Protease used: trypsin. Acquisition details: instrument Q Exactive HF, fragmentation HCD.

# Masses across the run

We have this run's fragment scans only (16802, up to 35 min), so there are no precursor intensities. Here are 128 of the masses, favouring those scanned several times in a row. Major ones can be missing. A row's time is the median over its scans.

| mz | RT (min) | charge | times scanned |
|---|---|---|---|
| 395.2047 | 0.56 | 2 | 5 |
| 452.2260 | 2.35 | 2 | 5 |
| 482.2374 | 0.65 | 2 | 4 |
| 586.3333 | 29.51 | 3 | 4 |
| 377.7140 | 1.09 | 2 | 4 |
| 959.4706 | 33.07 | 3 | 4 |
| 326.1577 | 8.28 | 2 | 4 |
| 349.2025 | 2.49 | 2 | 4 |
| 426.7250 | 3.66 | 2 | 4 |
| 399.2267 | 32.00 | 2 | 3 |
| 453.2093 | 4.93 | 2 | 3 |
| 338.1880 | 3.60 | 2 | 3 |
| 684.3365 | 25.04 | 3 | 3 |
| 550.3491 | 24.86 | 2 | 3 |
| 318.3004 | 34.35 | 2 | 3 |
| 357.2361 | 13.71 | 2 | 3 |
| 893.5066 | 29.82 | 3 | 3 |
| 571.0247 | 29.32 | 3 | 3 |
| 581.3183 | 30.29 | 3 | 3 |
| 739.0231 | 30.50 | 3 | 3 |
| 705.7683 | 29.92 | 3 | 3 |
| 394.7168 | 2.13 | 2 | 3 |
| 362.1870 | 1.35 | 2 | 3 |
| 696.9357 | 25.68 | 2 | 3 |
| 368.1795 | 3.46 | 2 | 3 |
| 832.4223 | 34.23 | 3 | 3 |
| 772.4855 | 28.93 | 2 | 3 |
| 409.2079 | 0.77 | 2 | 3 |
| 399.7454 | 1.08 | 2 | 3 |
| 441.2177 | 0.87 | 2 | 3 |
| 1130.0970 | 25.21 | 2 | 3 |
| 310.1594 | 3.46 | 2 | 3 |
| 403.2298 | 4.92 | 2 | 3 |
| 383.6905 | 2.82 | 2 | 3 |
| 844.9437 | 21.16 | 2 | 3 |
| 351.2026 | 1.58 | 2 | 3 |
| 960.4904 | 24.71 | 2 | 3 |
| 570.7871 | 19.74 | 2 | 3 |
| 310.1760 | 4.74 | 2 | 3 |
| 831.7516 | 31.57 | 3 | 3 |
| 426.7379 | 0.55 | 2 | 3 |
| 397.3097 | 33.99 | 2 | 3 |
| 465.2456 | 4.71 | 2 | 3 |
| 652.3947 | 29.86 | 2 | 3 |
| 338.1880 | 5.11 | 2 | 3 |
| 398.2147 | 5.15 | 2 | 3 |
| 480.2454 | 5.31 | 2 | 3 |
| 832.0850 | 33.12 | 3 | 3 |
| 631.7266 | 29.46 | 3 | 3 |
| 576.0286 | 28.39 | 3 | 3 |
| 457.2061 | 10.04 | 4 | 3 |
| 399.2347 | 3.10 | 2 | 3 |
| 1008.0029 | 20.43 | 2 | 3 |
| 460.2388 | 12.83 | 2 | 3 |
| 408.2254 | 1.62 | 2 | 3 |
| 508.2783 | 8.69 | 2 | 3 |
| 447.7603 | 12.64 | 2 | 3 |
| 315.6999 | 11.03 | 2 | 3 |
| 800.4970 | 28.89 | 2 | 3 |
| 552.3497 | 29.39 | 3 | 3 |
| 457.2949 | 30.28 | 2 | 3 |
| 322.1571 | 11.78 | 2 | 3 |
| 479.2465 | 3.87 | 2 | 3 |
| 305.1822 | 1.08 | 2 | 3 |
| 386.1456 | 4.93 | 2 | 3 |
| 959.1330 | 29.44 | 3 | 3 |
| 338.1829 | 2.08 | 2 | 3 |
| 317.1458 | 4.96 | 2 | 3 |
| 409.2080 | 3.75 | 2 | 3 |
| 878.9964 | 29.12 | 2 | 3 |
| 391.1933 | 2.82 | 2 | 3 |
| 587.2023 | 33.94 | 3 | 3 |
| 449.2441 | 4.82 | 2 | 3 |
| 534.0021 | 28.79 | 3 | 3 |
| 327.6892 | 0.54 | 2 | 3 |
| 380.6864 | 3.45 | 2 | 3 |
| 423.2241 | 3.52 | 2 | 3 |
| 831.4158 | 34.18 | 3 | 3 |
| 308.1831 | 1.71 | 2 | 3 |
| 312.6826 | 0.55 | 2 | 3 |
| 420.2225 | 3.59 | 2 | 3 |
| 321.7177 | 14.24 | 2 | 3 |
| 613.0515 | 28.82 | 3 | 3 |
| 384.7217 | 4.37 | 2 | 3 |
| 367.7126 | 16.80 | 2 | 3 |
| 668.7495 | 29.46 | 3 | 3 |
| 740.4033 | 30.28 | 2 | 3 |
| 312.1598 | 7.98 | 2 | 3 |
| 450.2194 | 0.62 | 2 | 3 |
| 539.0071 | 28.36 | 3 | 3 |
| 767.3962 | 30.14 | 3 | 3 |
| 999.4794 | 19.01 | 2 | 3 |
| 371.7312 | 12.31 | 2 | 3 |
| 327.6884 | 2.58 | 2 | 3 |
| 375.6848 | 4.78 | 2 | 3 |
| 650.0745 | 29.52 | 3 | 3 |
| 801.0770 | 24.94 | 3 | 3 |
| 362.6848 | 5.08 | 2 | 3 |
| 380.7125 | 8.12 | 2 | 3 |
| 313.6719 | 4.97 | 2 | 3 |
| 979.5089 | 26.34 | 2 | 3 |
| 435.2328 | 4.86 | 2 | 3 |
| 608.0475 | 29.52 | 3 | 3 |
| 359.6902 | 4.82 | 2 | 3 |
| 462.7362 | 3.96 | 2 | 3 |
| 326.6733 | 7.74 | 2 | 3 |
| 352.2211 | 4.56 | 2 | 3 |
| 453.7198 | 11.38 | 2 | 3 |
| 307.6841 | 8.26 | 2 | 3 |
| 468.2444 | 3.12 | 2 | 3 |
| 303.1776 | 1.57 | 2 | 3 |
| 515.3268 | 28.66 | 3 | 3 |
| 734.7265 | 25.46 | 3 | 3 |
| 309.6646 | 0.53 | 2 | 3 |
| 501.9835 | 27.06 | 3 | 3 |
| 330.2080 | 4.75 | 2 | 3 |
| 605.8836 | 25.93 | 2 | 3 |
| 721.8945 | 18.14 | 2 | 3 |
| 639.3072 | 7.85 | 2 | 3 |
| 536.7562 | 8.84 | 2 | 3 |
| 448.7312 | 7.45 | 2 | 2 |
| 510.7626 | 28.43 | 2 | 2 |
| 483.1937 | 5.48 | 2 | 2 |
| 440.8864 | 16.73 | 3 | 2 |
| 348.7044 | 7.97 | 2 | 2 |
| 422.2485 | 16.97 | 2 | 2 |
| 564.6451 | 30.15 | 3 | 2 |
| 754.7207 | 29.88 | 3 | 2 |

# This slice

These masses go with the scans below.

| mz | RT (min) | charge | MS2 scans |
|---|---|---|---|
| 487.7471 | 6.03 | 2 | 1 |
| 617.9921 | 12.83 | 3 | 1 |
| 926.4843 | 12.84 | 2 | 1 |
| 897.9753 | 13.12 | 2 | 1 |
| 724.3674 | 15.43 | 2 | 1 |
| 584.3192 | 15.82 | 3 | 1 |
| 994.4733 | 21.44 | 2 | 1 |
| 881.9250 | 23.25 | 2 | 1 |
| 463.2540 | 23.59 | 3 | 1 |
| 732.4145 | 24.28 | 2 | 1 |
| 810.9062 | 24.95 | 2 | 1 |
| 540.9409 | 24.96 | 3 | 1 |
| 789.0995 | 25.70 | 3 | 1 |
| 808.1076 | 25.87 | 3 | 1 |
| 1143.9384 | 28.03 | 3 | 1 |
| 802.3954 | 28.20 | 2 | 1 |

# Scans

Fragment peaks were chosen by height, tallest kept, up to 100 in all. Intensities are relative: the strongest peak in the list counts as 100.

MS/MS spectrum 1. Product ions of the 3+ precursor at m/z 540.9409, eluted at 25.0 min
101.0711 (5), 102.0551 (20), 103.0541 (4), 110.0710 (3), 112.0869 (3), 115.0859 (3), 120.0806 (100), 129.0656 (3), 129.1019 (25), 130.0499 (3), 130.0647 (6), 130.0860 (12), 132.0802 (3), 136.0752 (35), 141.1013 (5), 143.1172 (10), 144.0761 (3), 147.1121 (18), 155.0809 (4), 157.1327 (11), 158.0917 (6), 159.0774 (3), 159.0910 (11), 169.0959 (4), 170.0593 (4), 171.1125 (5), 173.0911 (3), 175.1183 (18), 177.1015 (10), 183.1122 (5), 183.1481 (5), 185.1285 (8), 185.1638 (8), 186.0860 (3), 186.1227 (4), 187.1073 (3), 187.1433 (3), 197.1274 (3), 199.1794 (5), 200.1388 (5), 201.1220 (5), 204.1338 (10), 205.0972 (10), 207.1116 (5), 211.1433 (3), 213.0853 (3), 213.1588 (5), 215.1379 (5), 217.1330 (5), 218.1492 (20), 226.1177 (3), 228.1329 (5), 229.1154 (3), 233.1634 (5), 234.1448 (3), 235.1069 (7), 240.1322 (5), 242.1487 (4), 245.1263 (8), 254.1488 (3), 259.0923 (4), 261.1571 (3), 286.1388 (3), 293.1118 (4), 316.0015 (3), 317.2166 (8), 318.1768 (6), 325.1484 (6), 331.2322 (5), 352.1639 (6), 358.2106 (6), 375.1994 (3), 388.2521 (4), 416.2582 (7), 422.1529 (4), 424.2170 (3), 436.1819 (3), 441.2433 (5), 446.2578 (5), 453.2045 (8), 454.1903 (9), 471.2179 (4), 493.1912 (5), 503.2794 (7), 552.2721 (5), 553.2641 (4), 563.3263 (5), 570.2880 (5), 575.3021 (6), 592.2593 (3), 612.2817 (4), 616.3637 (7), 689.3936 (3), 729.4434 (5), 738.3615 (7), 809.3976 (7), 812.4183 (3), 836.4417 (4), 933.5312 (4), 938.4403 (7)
Peptide candidates:
1) QGLGDVIEAYEEVAK, probability 99%
Matched peaks: 101.0711 a1, 102.0551 imm E, 129.1019 y1-H2O, 130.0860 y1-NH3, 136.0752 imm Y, 147.1121 y1, 158.0917 a2, 186.0860 b2, 200.1388 y2-H2O, 201.1220 y2-NH3, 218.1492 y2, 228.1329 int(GLG), 286.1388 int(LGD), 317.2166 y3, 422.1529 int(YEE), 446.2578 y4, 453.2045 b5-H2O, 454.1903 b5-NH3, 471.2179 b5, 493.1912 int(EAYE), 552.2721 b6-H2O, 553.2641 b6-NH3, 570.2880 b6, 575.3021 y5, 738.3615 y6, 809.3976 y7, 812.4183 b8, 938.4403 y8

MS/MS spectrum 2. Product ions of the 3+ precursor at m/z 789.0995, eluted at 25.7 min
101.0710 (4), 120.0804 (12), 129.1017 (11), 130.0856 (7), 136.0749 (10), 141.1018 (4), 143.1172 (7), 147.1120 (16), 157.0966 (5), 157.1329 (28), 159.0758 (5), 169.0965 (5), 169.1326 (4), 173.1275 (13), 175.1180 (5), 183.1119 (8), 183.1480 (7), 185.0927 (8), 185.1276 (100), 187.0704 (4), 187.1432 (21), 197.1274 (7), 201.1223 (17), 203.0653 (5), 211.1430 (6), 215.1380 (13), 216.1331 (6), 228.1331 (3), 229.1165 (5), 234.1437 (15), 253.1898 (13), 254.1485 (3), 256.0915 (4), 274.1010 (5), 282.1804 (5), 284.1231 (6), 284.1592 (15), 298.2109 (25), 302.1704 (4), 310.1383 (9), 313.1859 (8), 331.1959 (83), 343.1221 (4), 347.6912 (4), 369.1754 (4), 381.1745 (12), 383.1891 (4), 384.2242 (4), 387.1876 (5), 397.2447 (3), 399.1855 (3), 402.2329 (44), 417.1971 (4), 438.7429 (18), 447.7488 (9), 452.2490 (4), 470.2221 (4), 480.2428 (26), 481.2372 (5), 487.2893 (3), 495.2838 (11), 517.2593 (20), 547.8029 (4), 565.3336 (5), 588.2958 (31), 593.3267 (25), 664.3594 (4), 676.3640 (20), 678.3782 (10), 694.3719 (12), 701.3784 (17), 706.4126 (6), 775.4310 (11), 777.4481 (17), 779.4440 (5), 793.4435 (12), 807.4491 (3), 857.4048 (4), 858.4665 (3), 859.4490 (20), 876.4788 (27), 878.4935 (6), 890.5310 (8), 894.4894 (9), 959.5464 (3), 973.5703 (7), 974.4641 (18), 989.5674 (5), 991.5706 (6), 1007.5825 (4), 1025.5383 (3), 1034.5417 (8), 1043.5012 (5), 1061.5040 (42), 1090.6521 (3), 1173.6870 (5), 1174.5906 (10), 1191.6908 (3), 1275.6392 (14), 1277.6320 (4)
Peptide candidates:
1) IALPPDAVLTVTLSDASLADAPSK, probability 99%
Matched peaks: 129.1017 y1-H2O, 130.0856 y1-NH3, 141.1018 int(AP-CO), 147.1120 y1, 157.0966 y3-H2O^2, 157.1329 a2, 159.0758 int(AS), 169.0965 int(AP), 173.1275 int(TV-CO), 183.1119 int(TV-H2O), 183.1480 int(LP-CO), 185.0927 int(PS), 185.1276 b2, 187.0704 int(DA), 187.1432 int(LT-CO), 197.1274 int(LT-H2O), 201.1223 int(TV), 203.0653 int(SD), 211.1430 int(LP), 215.1380 int(LT), 216.1331 y2-H2O, 234.1437 y2, 256.0915 int(SDA-H2O), 274.1010 int(SDA), 282.1804 int(ALP), 284.1231 int(PDA), 284.1592 int(TVT-H2O), 298.2109 b3, 302.1704 int(TVT), 310.1383 int(PPD), 313.1859 y3-H2O, 331.1959 y3, 381.1745 int(PPDA), 383.1891 int(PDAV), 384.2242 y4-H2O, 387.1876 int(LSDA), 402.2329 y4, 417.1971 int(TLSD), 480.2428 int(PPDAV), 517.2593 y5, 588.2958 y6, 593.3267 int(PPDAVL), 678.3782 b7, 701.3784 y7, 777.4481 b8, 859.4490 y9, 890.5310 b9, 973.5703 b10-H2O, 991.5706 b10, 1025.5383 y21-H2O^2, 1034.5417 y21^2, 1043.5012 y11-H2O, 1061.5040 y11, 1090.6521 b11, 1173.6870 b12-H2O, 1174.5906 y12, 1191.6908 b12, 1275.6392 y13

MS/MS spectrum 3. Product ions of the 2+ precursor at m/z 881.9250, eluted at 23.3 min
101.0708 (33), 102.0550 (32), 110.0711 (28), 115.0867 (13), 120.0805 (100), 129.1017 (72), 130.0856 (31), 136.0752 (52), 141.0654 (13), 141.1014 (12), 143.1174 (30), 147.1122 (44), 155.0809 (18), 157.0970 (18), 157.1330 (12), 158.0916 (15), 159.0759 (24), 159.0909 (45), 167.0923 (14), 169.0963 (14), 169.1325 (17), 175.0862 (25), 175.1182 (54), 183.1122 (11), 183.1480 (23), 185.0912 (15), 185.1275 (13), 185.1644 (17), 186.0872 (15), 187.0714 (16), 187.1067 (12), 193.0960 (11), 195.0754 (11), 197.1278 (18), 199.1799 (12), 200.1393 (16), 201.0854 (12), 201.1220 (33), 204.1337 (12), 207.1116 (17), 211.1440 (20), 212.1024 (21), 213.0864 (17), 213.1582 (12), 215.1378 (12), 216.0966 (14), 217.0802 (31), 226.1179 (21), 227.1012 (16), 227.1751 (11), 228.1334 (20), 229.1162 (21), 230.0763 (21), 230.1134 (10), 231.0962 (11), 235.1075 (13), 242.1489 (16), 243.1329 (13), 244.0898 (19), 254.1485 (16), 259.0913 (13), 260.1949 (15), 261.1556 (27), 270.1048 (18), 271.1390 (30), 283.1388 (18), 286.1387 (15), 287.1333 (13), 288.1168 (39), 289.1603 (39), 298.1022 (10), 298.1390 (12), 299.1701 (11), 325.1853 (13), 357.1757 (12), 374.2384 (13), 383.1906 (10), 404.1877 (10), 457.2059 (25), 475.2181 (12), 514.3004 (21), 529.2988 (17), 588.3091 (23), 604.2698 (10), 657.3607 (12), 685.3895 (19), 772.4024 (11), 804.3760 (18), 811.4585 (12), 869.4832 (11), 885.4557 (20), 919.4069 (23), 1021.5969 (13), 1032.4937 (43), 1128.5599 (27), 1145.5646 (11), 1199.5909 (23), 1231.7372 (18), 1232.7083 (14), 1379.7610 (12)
Peptide candidates:
1) SEALYAGWGWQPLER, probability 99%
Matched peaks: 101.0708 imm Q, 102.0550 imm E, 136.0752 imm Y, 158.0916 y1-NH3, 159.0909 imm W, 175.1182 y1, 217.0802 b2, 270.1048 b3-H2O, 287.1333 y2-NH3, 288.1168 b3, 383.1906 b4-H2O, 514.3004 y4, 885.4557 y7, 1128.5599 y9, 1199.5909 y10

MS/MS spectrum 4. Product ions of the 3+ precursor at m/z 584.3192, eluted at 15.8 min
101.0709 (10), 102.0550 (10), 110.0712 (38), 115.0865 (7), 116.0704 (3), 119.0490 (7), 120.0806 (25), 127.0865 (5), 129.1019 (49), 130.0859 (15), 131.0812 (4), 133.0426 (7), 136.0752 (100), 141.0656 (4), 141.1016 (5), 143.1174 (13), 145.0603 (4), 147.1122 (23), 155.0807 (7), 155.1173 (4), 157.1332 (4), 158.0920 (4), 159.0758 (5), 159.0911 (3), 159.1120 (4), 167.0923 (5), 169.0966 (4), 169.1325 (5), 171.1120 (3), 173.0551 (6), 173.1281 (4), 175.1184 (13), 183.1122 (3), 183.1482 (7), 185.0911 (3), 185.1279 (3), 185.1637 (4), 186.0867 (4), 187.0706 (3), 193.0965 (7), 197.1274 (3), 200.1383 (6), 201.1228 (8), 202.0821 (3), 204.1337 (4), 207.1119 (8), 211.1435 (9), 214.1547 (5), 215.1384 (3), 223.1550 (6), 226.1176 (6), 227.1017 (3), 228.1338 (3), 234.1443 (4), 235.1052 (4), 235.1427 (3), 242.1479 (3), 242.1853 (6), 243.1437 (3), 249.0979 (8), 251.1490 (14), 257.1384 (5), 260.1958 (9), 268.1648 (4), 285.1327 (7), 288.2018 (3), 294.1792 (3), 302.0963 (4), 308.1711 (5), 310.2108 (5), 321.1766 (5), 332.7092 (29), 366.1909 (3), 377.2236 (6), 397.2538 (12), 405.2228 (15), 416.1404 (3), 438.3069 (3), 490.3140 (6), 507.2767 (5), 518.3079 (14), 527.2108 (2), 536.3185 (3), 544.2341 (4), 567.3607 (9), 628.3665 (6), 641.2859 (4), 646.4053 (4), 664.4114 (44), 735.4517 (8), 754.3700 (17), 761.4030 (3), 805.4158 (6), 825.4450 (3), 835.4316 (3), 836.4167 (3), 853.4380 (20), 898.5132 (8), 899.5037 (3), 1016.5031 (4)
Peptide candidates:
1) DGENKPLVYAPGLHLK, probability 99%
Matched peaks: 102.0550 imm E, 110.0712 imm H, 127.0865 int(PG-CO), 129.1019 y1-H2O, 130.0859 y1-NH3, 136.0752 imm Y, 141.1016 int(AP-CO), 143.1174 int(GL-CO), 145.0603 a2, 147.1122 y1, 155.0807 int(PG), 159.0758 int(GE-CO), 169.0966 int(AP), 171.1120 int(GL), 173.0551 b2, 183.1482 int(PL-CO), 187.0706 int(GE), 207.1119 int(YA-CO), 211.1435 int(PL), 223.1550 int(LH-CO), 226.1176 int(APG), 235.1052 int(YA), 242.1853 y2-H2O, 243.1437 int(NK), 251.1490 int(LH), 260.1958 y2, 268.1648 int(PGL), 302.0963 b3, 308.1711 int(GLH), 310.2108 int(PLV), 332.7092 y6^2, 397.2538 y3, 405.2228 int(PGLH), 416.1404 b4, 438.3069 int(KPLV), 518.3079 int(PGLHL), 527.2108 b5-NH3, 544.2341 b5, 567.3607 y5, 641.2859 b6, 664.4114 y6, 735.4517 y7, 754.3700 b7, 825.4450 a8, 835.4316 b8-H2O, 836.4167 b8-NH3, 853.4380 b8, 898.5132 y8, 1016.5031 b9

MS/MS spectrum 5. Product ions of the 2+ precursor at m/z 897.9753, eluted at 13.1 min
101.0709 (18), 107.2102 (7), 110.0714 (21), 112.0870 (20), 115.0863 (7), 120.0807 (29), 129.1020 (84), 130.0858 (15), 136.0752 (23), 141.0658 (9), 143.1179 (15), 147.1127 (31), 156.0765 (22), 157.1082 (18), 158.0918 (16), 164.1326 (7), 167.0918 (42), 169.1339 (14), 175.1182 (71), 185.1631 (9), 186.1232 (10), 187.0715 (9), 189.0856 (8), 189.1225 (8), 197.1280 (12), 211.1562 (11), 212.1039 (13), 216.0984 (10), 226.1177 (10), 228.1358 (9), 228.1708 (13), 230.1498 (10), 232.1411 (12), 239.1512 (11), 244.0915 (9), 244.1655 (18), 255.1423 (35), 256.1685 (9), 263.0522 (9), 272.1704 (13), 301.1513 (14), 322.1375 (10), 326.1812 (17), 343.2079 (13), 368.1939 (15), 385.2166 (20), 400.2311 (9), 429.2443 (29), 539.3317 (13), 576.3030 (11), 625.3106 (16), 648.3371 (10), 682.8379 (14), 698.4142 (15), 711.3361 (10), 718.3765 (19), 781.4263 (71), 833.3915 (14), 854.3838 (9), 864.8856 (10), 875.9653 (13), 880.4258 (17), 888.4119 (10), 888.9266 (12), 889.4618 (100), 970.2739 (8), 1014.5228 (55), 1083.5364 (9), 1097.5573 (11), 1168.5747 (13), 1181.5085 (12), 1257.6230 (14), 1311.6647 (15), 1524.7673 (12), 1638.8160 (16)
Peptide candidates:
1) RVEVTISNDNQPVAPR, probability 99%
Matched peaks: 101.0709 imm Q, 112.0870 imm R-NH3, 157.1082 y1-H2O, 158.0918 y1-NH3, 175.1182 y1, 239.1512 b2-NH3, 255.1423 y2-NH3, 272.1704 y2, 326.1812 y3-NH3, 343.2079 y3, 368.1939 b3-NH3, 385.2166 b3, 539.3317 y5, 698.4142 b6, 781.4263 y7, 889.4618 prec-NH3^2, 1014.5228 b9, 1311.6647 y12, 1638.8160 y15

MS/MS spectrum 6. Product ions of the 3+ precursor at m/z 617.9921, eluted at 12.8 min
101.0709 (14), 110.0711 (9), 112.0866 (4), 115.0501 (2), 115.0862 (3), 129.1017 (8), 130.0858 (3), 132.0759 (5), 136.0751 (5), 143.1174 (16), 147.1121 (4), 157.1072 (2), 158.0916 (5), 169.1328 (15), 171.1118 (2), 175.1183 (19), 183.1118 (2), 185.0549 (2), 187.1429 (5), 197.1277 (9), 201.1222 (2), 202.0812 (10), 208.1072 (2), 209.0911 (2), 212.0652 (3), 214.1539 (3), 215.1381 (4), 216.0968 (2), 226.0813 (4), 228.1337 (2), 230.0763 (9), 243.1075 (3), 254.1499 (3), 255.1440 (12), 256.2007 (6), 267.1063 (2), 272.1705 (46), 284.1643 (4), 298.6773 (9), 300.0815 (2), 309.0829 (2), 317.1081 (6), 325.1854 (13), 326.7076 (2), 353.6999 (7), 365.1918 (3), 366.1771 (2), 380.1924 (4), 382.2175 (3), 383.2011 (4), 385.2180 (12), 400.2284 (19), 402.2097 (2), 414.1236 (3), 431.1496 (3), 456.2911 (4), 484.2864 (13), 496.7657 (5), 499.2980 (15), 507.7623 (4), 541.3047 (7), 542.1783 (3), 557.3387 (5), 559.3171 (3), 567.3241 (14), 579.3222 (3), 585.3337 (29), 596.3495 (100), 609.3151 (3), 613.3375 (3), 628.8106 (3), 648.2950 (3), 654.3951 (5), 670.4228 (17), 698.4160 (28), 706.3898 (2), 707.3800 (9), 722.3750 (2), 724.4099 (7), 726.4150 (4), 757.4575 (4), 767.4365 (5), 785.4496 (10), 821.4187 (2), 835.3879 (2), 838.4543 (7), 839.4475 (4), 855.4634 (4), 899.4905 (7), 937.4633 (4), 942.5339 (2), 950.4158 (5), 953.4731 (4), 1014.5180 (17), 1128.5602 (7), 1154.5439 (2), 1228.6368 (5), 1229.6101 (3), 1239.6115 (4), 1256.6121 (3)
Peptide candidates: not identified

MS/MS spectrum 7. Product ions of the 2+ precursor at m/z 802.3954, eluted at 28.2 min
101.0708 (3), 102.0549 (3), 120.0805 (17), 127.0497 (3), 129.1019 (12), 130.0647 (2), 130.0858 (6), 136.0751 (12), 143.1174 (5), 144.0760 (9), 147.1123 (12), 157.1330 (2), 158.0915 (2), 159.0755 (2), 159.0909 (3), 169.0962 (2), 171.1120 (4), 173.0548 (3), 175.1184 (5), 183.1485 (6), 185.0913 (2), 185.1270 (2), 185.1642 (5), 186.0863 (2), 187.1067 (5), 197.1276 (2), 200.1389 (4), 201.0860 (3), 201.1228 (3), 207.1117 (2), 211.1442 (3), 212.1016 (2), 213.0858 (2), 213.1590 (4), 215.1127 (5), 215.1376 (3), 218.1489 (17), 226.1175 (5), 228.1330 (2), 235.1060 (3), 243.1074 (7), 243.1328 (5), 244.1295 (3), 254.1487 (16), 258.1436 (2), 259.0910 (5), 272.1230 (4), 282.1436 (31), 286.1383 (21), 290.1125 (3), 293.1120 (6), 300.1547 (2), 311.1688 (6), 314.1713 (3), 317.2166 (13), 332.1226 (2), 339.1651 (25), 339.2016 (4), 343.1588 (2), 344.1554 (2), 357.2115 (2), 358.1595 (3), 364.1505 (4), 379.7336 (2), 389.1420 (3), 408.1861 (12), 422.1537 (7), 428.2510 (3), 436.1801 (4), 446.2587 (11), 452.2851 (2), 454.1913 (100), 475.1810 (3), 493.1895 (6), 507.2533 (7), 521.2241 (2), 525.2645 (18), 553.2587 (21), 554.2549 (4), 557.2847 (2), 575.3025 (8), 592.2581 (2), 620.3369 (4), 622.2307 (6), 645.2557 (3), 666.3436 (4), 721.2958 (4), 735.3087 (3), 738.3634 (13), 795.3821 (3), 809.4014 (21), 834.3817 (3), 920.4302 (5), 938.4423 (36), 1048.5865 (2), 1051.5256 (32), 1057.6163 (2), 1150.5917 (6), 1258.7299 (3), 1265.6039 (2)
Against scan 1, this peptide measures about 17.02 Da lighter. The peaks in common include that scan's y1, y2, y3, y4, y5, y6, y7 and y8. Shifted by that mass: that scan's b5 to 454.1913, b6 to 553.2587, b8 to 795.3821.
Peptide candidates:
1) (pyro)-QGLGDVIEAYEEVAK, probability 99%
Matched peaks: 101.0708 imm Q, 102.0549 imm E, 129.1019 y1-H2O, 130.0858 y1-NH3, 136.0751 imm Y, 143.1174 int(GL-CO), 147.1123 y1, 171.1120 int(GL), 173.0548 int(GD), 185.1642 int(VI-CO), 200.1389 y2-H2O, 201.0860 int(EA), 201.1228 y2-NH3, 207.1117 int(AY-CO), 213.1590 int(VI), 215.1376 int(IE-CO), 218.1489 y2, 228.1330 int(GLG), 235.1060 int(AY), 243.1328 int(IE), 254.1487 a3, 259.0910 int(EE), 272.1230 int(GDV), 282.1436 b3, 286.1383 int(LGD), 293.1120 int(YE), 300.1547 int(EVA), 311.1688 a4, 314.1713 int(IEA), 317.2166 y3, 339.1651 b4, 343.1588 int(GLGD), 358.1595 int(EEV), 364.1505 int(EAY), 422.1537 int(YEE), 428.2510 y4-H2O, 436.1801 b5-H2O, 446.2587 y4, 454.1913 b5, 493.1895 int(EAYE), 521.2241 int(YEEV), 525.2645 a6, 553.2587 b6, 557.2847 y5-H2O, 575.3025 y5, 666.3436 b7, 738.3634 y6, 795.3821 b8, 809.4014 y7, 920.4302 y8-H2O, 938.4423 y8, 1051.5256 y9, 1150.5917 y10

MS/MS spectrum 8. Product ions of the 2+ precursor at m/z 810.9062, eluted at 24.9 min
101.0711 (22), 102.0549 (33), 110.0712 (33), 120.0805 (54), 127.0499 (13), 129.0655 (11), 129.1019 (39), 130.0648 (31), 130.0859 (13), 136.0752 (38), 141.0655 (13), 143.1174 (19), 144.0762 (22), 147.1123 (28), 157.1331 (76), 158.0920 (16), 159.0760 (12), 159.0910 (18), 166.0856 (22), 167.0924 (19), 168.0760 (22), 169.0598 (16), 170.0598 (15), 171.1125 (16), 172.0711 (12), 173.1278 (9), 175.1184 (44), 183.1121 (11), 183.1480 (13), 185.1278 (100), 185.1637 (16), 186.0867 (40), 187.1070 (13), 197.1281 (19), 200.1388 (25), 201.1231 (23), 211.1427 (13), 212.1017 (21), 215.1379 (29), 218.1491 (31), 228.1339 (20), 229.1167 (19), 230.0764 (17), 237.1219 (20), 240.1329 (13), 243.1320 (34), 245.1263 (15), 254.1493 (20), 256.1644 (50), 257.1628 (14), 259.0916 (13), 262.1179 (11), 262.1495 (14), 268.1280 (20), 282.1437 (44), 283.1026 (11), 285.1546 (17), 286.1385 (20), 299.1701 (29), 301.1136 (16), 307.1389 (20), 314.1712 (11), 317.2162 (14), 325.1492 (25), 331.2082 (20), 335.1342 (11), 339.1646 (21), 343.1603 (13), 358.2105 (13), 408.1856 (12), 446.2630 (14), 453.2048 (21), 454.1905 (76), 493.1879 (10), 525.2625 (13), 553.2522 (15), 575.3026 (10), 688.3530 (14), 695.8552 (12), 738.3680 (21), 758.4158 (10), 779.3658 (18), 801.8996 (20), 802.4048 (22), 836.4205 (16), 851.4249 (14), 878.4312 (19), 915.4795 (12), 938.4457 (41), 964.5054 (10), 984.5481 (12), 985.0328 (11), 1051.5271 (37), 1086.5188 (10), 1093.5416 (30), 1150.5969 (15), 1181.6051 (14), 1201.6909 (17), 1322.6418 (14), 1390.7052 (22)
Same neutral mass as scan 1, at another charge and at about the same time. The peaks in common include that scan's b2, y1, y2, y3, y4, y5, y6 and y8.
Peptide candidates:
1) QGLGDVIEAYEEVAK, probability 99%
Matched peaks: 101.0711 a1, 102.0549 imm E, 129.1019 y1-H2O, 130.0859 y1-NH3, 136.0752 imm Y, 147.1123 y1, 158.0920 a2, 168.0760 b2-H2O, 169.0598 b2-NH3, 186.0867 b2, 200.1388 y2-H2O, 201.1231 y2-NH3, 218.1491 y2, 228.1339 int(GLG), 282.1437 b3-NH3, 286.1385 int(LGD), 299.1701 b3, 314.1712 int(IEA), 317.2162 y3, 339.1646 b4-NH3, 343.1603 int(GLGD), 446.2630 y4, 453.2048 b5-H2O, 454.1905 b5-NH3, 493.1879 int(EAYE), 575.3026 y5, 738.3680 y6, 801.8996 prec-H2O^2, 802.4048 prec-H2O^2 isotope, 938.4457 y8, 1051.5271 y9, 1150.5969 y10, 1322.6418 y12

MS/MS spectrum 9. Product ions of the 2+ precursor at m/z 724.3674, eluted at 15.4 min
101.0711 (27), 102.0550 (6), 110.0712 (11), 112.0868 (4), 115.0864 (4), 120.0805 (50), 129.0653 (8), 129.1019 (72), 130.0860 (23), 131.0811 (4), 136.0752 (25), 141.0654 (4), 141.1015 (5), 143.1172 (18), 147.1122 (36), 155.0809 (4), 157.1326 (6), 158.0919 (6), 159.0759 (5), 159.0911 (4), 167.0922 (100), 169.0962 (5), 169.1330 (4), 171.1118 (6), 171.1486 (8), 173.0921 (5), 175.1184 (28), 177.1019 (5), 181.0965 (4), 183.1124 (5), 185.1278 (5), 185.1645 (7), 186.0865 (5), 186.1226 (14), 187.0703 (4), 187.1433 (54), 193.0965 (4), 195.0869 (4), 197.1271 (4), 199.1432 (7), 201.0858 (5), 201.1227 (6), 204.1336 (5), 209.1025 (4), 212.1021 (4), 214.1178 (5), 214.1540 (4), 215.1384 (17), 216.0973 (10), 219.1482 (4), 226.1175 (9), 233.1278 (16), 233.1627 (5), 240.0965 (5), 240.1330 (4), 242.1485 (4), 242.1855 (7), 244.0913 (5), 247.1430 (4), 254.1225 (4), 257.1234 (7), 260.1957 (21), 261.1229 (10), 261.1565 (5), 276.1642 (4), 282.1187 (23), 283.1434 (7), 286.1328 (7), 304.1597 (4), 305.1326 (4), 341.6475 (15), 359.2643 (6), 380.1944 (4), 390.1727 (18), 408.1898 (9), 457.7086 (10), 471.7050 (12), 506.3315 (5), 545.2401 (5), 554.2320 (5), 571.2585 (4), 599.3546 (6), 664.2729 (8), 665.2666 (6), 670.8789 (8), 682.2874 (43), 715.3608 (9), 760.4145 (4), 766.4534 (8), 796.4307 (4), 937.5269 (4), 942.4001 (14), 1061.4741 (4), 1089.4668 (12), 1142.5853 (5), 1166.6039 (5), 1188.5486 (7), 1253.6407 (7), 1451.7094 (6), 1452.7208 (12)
Peptide candidates:
1) H(cam)SASNQPYFVLK, probability 85%
2) (cam)-HSASNQPYFVLK, probability 5%
Positional isomers that this scan does not fully resolve.
Matched peaks (best match): 101.0711 imm Q, 110.0712 imm H, 120.0805 imm F, 129.1019 y1-H2O, 130.0860 y1-NH3, 131.0811 int(SA-CO), 136.0752 imm Y, 141.0654 int(SA-H2O), 147.1122 y1, 159.0759 int(SA), 167.0922 a1, 219.1482 int(FV-CO), 226.1175 int(QP), 233.1278 int(PY-CO), 242.1855 y2-H2O, 247.1430 int(FV), 254.1225 a2, 260.1957 y2, 261.1229 int(PY), 282.1187 b2, 341.6475 b6^2, 359.2643 y3, 390.1727 b7^2, 408.1898 int(PYF), 471.7050 b8^2, 506.3315 y4, 545.2401 b9^2, 554.2320 b5, 664.2729 b6-H2O, 665.2666 b6-NH3, 682.2874 b6, 715.3608 prec-H2O^2, 766.4534 y6, 942.4001 b8, 1061.4741 a9, 1089.4668 b9, 1166.6039 y10, 1188.5486 b10, 1253.6407 y11

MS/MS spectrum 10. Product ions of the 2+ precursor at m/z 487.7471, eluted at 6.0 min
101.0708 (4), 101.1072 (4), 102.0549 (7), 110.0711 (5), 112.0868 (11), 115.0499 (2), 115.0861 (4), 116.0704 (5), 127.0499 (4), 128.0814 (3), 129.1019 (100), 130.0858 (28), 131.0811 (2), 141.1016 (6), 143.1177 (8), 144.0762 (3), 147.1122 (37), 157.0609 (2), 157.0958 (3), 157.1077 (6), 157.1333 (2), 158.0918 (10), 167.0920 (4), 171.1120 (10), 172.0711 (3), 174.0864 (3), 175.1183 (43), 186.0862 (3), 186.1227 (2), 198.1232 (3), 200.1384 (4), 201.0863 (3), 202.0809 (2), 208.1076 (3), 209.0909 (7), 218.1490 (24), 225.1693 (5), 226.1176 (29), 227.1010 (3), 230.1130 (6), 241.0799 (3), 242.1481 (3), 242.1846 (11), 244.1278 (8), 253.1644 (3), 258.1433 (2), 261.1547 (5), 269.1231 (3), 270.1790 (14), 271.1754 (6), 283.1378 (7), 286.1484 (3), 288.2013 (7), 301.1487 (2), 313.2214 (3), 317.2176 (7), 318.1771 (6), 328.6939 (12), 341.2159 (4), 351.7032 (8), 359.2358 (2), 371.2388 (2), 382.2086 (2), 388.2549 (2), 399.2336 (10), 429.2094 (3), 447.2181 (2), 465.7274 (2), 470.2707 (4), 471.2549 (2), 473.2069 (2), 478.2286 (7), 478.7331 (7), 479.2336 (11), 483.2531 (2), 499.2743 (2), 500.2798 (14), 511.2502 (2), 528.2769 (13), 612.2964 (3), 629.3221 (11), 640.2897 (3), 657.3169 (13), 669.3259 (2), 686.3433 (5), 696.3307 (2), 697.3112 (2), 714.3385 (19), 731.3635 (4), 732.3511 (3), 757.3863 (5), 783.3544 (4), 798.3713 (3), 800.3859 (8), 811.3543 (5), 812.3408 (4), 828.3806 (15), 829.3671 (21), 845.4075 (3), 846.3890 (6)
Peptide candidates:
1) RLEEEGNK, probability 99%
Matched peaks: 101.1072 imm K, 102.0549 imm E, 112.0868 imm R-NH3, 129.1019 y1-H2O, 130.0858 y1-NH3, 147.1122 y1, 244.1278 y2-NH3, 253.1644 b2-NH3, 261.1547 y2, 301.1487 y3-NH3, 318.1771 y3, 371.2388 a3, 382.2086 b3-NH3, 399.2336 b3, 429.2094 y4-H2O, 447.2181 y4, 479.2336 prec-NH3^2, 500.2798 a4, 511.2502 b4-NH3, 528.2769 b4, 629.3221 a5, 640.2897 b5-NH3, 657.3169 b5, 686.3433 a6, 696.3307 b6-H2O, 697.3112 b6-NH3, 714.3385 b6, 800.3859 a7, 811.3543 b7-NH3, 828.3806 b7

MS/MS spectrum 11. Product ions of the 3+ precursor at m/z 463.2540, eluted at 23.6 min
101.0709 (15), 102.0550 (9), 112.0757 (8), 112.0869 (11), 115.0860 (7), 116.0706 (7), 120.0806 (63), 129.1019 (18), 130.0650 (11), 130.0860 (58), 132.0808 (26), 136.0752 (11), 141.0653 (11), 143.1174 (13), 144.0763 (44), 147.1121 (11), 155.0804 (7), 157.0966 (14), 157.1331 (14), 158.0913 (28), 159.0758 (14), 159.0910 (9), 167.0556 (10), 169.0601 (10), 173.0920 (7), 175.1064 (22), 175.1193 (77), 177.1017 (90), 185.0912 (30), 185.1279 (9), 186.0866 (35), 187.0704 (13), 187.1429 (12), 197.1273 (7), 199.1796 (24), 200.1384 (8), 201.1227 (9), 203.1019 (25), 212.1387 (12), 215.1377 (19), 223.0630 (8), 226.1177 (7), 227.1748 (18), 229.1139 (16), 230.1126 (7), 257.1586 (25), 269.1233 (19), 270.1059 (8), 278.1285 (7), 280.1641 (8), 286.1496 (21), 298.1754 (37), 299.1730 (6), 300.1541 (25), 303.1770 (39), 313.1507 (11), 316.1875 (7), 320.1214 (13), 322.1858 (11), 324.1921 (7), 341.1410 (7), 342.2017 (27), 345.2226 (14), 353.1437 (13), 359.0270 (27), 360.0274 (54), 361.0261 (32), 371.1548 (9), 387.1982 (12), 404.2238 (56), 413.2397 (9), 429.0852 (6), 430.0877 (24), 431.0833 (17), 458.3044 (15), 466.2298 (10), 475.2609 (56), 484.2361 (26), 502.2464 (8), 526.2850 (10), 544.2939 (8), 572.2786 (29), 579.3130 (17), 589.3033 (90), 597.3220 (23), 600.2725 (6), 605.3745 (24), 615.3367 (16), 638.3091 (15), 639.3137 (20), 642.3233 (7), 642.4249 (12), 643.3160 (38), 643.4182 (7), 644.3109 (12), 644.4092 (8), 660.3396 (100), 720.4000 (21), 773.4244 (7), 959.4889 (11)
Peptide candidates:
1) TTLLDAIANATQR, probability 99%
Matched peaks: 101.0709 imm Q, 112.0869 imm R-NH3, 158.0913 y1-NH3, 175.1064 a2, 175.1193 y1, 185.0912 b2-H2O, 203.1019 b2, 286.1496 y2-NH3, 298.1754 b3-H2O, 299.1730 int(IAN), 300.1541 int(LDA), 303.1770 y2, 316.1875 b3, 342.2017 int(LLD), 387.1982 y3-NH3, 404.2238 y3, 413.2397 int(LLDA), 475.2609 y4, 526.2850 b5-H2O, 544.2939 b5, 572.2786 y5-NH3, 589.3033 y5, 597.3220 b6-H2O, 615.3367 b6, 643.3160 y6-NH3, 660.3396 y6, 773.4244 y7, 959.4889 y9

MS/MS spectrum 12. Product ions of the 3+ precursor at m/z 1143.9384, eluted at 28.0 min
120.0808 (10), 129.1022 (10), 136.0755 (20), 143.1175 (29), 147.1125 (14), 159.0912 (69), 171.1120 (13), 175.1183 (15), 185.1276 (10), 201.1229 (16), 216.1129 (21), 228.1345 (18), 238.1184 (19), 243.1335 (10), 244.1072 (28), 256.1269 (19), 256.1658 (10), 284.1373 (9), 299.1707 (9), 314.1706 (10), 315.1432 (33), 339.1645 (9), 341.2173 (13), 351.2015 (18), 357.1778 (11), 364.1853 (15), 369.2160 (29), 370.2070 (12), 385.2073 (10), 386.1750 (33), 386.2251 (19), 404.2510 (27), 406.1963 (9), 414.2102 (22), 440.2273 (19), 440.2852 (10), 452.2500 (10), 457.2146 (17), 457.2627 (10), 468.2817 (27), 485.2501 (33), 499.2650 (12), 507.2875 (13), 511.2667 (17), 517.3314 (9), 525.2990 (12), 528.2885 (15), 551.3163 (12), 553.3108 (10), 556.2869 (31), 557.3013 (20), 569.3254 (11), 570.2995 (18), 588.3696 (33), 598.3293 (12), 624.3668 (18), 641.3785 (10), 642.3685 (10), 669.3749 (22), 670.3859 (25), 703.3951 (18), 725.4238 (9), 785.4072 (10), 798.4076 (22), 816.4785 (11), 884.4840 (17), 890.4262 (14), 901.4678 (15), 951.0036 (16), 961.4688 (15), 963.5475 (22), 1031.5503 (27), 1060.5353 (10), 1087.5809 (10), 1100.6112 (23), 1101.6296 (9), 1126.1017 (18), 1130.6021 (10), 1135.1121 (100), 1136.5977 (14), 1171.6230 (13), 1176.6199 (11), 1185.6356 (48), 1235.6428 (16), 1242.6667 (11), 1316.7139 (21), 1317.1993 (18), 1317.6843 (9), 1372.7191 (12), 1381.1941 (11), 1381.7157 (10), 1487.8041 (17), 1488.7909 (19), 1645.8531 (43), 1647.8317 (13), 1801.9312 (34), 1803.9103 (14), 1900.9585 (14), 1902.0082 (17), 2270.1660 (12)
Peptide candidates:
1) AVGWAALEYVTPGTIVGVGTGSTAAHFIDALGSIK, probability 99%
Matched peaks: 120.0808 imm F, 129.1022 y1-H2O, 136.0755 imm Y, 143.1175 a2, 147.1125 y1, 159.0912 imm W, 171.1120 b2, 185.1276 int(AL), 201.1229 int(VT), 216.1129 int(GW-CO), 228.1345 b3, 238.1184 int(TPG-H2O), 243.1335 int(LE), 244.1072 int(GW), 256.1269 int(TPG), 256.1658 int(AAL), 314.1706 int(ALE), 315.1432 int(GWA), 357.1778 int(TPGT), 364.1853 int(YVT), 385.2073 int(AALE), 404.2510 y4, 406.1963 int(LEY), 414.2102 b4, 468.2817 int(PGTIV), 485.2501 b5, 517.3314 y5, 525.2990 int(PGTIVG), 528.2885 a6, 556.2869 b6, 588.3696 y6, 641.3785 a7, 669.3749 b7, 703.3951 y7, 798.4076 b8, 816.4785 y8, 901.4678 y19^2, 951.0036 y20^2, 961.4688 b9, 963.5475 y9, 1060.5353 b10, 1100.6112 y10, 1126.1017 y24-H2O^2, 1135.1121 y24^2, 1176.6199 y25-H2O^2, 1185.6356 y25^2, 1242.6667 y12, 1316.7139 y27^2, 1372.7191 y28-NH3^2, 1487.8041 y15, 1645.8531 y17, 1801.9312 y19

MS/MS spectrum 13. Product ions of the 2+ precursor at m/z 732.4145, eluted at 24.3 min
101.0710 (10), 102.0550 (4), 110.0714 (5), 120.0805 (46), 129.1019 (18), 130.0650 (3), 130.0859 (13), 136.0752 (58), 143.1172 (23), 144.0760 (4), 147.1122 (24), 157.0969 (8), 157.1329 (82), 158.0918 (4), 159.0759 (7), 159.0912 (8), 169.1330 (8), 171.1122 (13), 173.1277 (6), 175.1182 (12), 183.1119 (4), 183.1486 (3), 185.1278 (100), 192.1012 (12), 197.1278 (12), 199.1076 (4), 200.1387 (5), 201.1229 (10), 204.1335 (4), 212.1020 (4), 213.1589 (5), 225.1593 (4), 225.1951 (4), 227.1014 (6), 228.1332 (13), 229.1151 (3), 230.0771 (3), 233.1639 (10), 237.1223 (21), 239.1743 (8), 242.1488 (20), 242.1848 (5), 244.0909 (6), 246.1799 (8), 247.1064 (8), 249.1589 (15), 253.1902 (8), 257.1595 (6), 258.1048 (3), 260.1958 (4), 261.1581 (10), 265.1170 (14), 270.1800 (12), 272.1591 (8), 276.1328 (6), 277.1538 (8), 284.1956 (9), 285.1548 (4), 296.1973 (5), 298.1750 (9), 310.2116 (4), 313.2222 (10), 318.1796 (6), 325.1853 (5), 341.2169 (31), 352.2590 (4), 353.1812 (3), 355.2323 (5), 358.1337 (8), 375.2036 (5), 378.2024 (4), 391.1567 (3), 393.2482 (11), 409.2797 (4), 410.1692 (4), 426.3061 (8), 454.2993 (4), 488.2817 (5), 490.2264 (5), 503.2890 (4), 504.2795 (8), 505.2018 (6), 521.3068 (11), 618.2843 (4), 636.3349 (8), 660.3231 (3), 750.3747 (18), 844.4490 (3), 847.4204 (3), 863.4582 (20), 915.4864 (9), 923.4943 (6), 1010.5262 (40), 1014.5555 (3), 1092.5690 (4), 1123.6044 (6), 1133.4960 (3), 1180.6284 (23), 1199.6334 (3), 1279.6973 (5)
Peptide candidates:
1) ALVGIFLNDQFVK, probability 99%
Matched peaks: 101.0710 imm Q, 120.0805 imm F, 129.1019 y1-H2O, 130.0859 y1-NH3, 143.1172 int(GI-CO), 147.1122 y1, 157.0969 int(VG), 157.1329 a2, 171.1122 int(GI), 185.1278 b2, 200.1387 int(LN-CO), 213.1589 int(LV), 228.1332 int(LN), 230.0771 int(ND), 233.1639 int(IF-CO), 244.0909 int(DQ), 246.1799 y2, 261.1581 int(IF), 270.1800 int(LVG), 276.1328 int(QF), 284.1956 b3, 313.2222 a4, 318.1796 int(GIF), 341.2169 b4, 358.1337 int(NDQ), 375.2036 int(FLN), 391.1567 int(DQF), 393.2482 y3, 426.3061 a5, 454.2993 b5, 488.2817 int(IFLN), 490.2264 int(FLND), 504.2795 y4-NH3, 505.2018 int(NDQF), 521.3068 y4, 636.3349 y5, 750.3747 y6, 863.4582 y7, 1010.5262 y8, 1123.6044 y9, 1180.6284 y10, 1279.6973 y11

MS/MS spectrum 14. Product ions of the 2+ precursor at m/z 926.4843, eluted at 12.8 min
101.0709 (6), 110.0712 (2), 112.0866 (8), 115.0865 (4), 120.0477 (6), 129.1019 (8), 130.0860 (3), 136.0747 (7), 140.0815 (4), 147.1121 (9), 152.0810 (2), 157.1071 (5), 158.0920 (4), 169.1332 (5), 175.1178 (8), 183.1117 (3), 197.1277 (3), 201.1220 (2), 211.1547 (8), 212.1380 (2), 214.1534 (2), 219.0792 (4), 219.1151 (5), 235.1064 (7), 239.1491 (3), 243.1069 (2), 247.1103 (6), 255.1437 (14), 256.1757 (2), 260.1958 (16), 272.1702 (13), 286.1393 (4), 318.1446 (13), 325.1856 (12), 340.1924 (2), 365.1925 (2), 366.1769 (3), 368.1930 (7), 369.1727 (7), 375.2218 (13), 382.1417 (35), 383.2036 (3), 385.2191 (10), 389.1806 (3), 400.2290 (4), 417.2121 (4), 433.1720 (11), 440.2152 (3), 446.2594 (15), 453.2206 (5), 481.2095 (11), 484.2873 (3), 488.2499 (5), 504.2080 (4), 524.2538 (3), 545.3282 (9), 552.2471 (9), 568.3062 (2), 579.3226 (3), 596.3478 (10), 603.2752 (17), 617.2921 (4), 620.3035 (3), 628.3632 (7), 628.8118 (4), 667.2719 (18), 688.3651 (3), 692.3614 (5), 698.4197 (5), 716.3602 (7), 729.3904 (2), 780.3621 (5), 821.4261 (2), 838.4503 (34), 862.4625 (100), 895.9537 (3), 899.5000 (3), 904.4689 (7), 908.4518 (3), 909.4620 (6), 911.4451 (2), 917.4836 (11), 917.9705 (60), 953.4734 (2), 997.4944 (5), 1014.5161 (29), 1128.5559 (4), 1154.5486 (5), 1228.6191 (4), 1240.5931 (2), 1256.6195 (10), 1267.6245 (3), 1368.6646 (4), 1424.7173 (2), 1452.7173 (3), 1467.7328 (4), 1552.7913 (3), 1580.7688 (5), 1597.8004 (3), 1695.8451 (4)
Peptide candidates: no confident match

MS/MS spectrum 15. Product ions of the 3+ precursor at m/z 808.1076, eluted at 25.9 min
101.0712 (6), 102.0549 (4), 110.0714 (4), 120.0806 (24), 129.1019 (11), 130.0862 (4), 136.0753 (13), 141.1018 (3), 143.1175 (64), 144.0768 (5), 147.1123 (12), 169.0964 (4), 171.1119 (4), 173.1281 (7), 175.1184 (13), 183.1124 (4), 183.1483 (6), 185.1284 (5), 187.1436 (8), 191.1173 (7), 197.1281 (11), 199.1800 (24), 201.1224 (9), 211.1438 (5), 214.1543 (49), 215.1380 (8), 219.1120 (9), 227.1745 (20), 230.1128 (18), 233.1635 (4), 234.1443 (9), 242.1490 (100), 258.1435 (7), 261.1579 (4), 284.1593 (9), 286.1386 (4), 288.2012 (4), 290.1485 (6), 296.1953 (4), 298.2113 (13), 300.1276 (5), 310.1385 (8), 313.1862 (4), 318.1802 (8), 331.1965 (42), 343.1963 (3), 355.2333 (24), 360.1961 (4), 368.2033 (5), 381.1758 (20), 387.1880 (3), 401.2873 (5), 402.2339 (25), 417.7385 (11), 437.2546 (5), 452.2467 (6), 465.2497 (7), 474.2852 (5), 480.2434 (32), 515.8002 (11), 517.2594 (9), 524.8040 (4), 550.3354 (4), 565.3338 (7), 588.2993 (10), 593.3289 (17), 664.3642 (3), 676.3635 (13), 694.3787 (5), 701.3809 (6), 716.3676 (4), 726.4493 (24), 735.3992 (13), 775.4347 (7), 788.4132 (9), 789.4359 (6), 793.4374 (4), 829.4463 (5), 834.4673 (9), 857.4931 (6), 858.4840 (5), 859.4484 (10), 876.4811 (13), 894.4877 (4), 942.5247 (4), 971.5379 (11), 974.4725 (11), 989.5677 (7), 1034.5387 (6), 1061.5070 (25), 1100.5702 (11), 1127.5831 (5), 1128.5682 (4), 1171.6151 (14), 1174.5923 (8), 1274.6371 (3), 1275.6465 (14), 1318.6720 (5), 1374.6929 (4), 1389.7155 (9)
Compared with scan 2, the neutral mass is about 57.02 Da heavier. The peaks in common include scan 2's y5, y6, y7, y9, y11, y12, y13 and y21^2. Shifted by that mass: that scan's b2 to 242.1490, b3 to 355.2333, b7 to 735.3992, b8 to 834.4673.
Peptide candidates:
1) (cam)-IALPPDAVLTVTLSDASLADAPSK, probability 85%
Matched peaks: 129.1019 y1-H2O, 130.0862 y1-NH3, 141.1018 int(AP-CO), 143.1175 a1, 147.1123 y1, 169.0964 int(AP), 171.1119 b1, 173.1281 int(TV-CO), 183.1124 int(TV-H2O), 183.1483 int(LP-CO), 185.1284 int(AL), 187.1436 int(LT-CO), 197.1281 int(LT-H2O), 201.1224 int(TV), 211.1438 int(LP), 214.1543 a2, 215.1380 int(LT), 234.1443 y2, 242.1490 b2, 286.1386 y6-NH3^2, 310.1385 int(PPD), 313.1862 y3-H2O, 331.1965 y3, 343.1963 int(ASLA), 355.2333 b3, 381.1758 int(PPDA), 387.1880 int(LSDA), 402.2339 y4, 480.2434 int(PPDAV), 517.2594 y5, 588.2993 y6, 593.3289 int(PPDAVL), 664.3642 b6, 701.3809 y7, 735.3992 b7, 788.4132 y8, 834.4673 b8, 859.4484 y9, 974.4725 y10, 1034.5387 y21^2, 1061.5070 y11, 1174.5923 y12, 1275.6465 y13

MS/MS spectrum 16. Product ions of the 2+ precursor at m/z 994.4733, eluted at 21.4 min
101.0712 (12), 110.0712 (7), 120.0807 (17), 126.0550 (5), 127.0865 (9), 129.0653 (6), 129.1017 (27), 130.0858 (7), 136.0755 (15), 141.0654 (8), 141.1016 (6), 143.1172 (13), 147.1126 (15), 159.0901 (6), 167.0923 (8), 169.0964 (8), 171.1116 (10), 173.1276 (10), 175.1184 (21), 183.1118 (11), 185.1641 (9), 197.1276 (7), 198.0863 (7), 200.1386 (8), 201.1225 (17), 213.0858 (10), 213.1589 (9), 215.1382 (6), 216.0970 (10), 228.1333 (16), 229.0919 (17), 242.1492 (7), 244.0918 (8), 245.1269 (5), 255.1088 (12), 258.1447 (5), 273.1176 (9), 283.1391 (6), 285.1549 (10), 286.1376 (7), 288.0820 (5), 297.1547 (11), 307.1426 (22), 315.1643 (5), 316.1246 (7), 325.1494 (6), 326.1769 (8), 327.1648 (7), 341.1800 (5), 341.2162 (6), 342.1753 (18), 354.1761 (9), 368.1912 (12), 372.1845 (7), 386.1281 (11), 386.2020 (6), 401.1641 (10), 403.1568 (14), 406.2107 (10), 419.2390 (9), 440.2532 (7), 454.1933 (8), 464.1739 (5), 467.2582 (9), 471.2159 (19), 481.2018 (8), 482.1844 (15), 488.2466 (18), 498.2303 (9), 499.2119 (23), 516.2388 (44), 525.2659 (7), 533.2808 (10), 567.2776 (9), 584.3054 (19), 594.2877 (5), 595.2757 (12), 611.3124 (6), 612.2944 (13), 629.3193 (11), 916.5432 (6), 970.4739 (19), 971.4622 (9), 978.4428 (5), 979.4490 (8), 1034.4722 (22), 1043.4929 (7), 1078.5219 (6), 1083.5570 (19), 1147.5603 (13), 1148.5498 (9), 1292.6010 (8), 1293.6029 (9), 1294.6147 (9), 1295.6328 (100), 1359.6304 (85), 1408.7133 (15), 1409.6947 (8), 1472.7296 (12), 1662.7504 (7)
Peptide candidates:
1) SSNNLLPDLPM(ox)QENPFR, probability 90%
Matched peaks: 101.0712 imm Q, 120.0807 imm F, 175.1184 y1, 316.1246 int(SNN), 341.2162 int(NLL), 342.1753 int(NNL), 386.1281 b4-NH3, 403.1568 b4, 419.2390 y3, 488.2466 a5, 498.2303 b5-H2O, 499.2119 b5-NH3, 516.2388 b5, 533.2808 y4, 611.3124 b6-H2O, 612.2944 b6-NH3, 629.3193 b6, 970.4739 y8-CH4SO, 1034.4722 y8, 1083.5570 y9-CH4SO, 1147.5603 y9, 1295.6328 y11-CH4SO, 1359.6304 y11, 1408.7133 y12-CH4SO, 1472.7296 y12

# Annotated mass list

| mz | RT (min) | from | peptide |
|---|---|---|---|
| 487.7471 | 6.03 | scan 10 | RLEEEGNK |
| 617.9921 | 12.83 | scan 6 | unknown |
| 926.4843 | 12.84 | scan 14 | unknown |
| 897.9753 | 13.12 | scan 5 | RVEVTISNDNQPVAPR |
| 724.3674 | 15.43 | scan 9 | H(cam)SASNQPYFVLK (site uncertain) |
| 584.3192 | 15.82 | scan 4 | DGENKPLVYAPGLHLK |
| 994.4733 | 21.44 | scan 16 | SSNNLLPDLPM(ox)QENPFR |
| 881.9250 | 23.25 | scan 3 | SEALYAGWGWQPLER |
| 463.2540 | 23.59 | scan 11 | TTLLDAIANATQR |
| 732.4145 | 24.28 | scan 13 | ALVGIFLNDQFVK |
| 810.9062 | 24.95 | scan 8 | QGLGDVIEAYEEVAK |
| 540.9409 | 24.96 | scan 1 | QGLGDVIEAYEEVAK |
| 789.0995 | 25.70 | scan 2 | IALPPDAVLTVTLSDASLADAPSK |
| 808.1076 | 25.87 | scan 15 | (cam)-IALPPDAVLTVTLSDASLADAPSK |
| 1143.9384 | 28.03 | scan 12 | AVGWAALEYVTPGTIVGVGTGSTAAHFIDALGSIK |
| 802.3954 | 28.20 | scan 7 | (pyro)-QGLGDVIEAYEEVAK |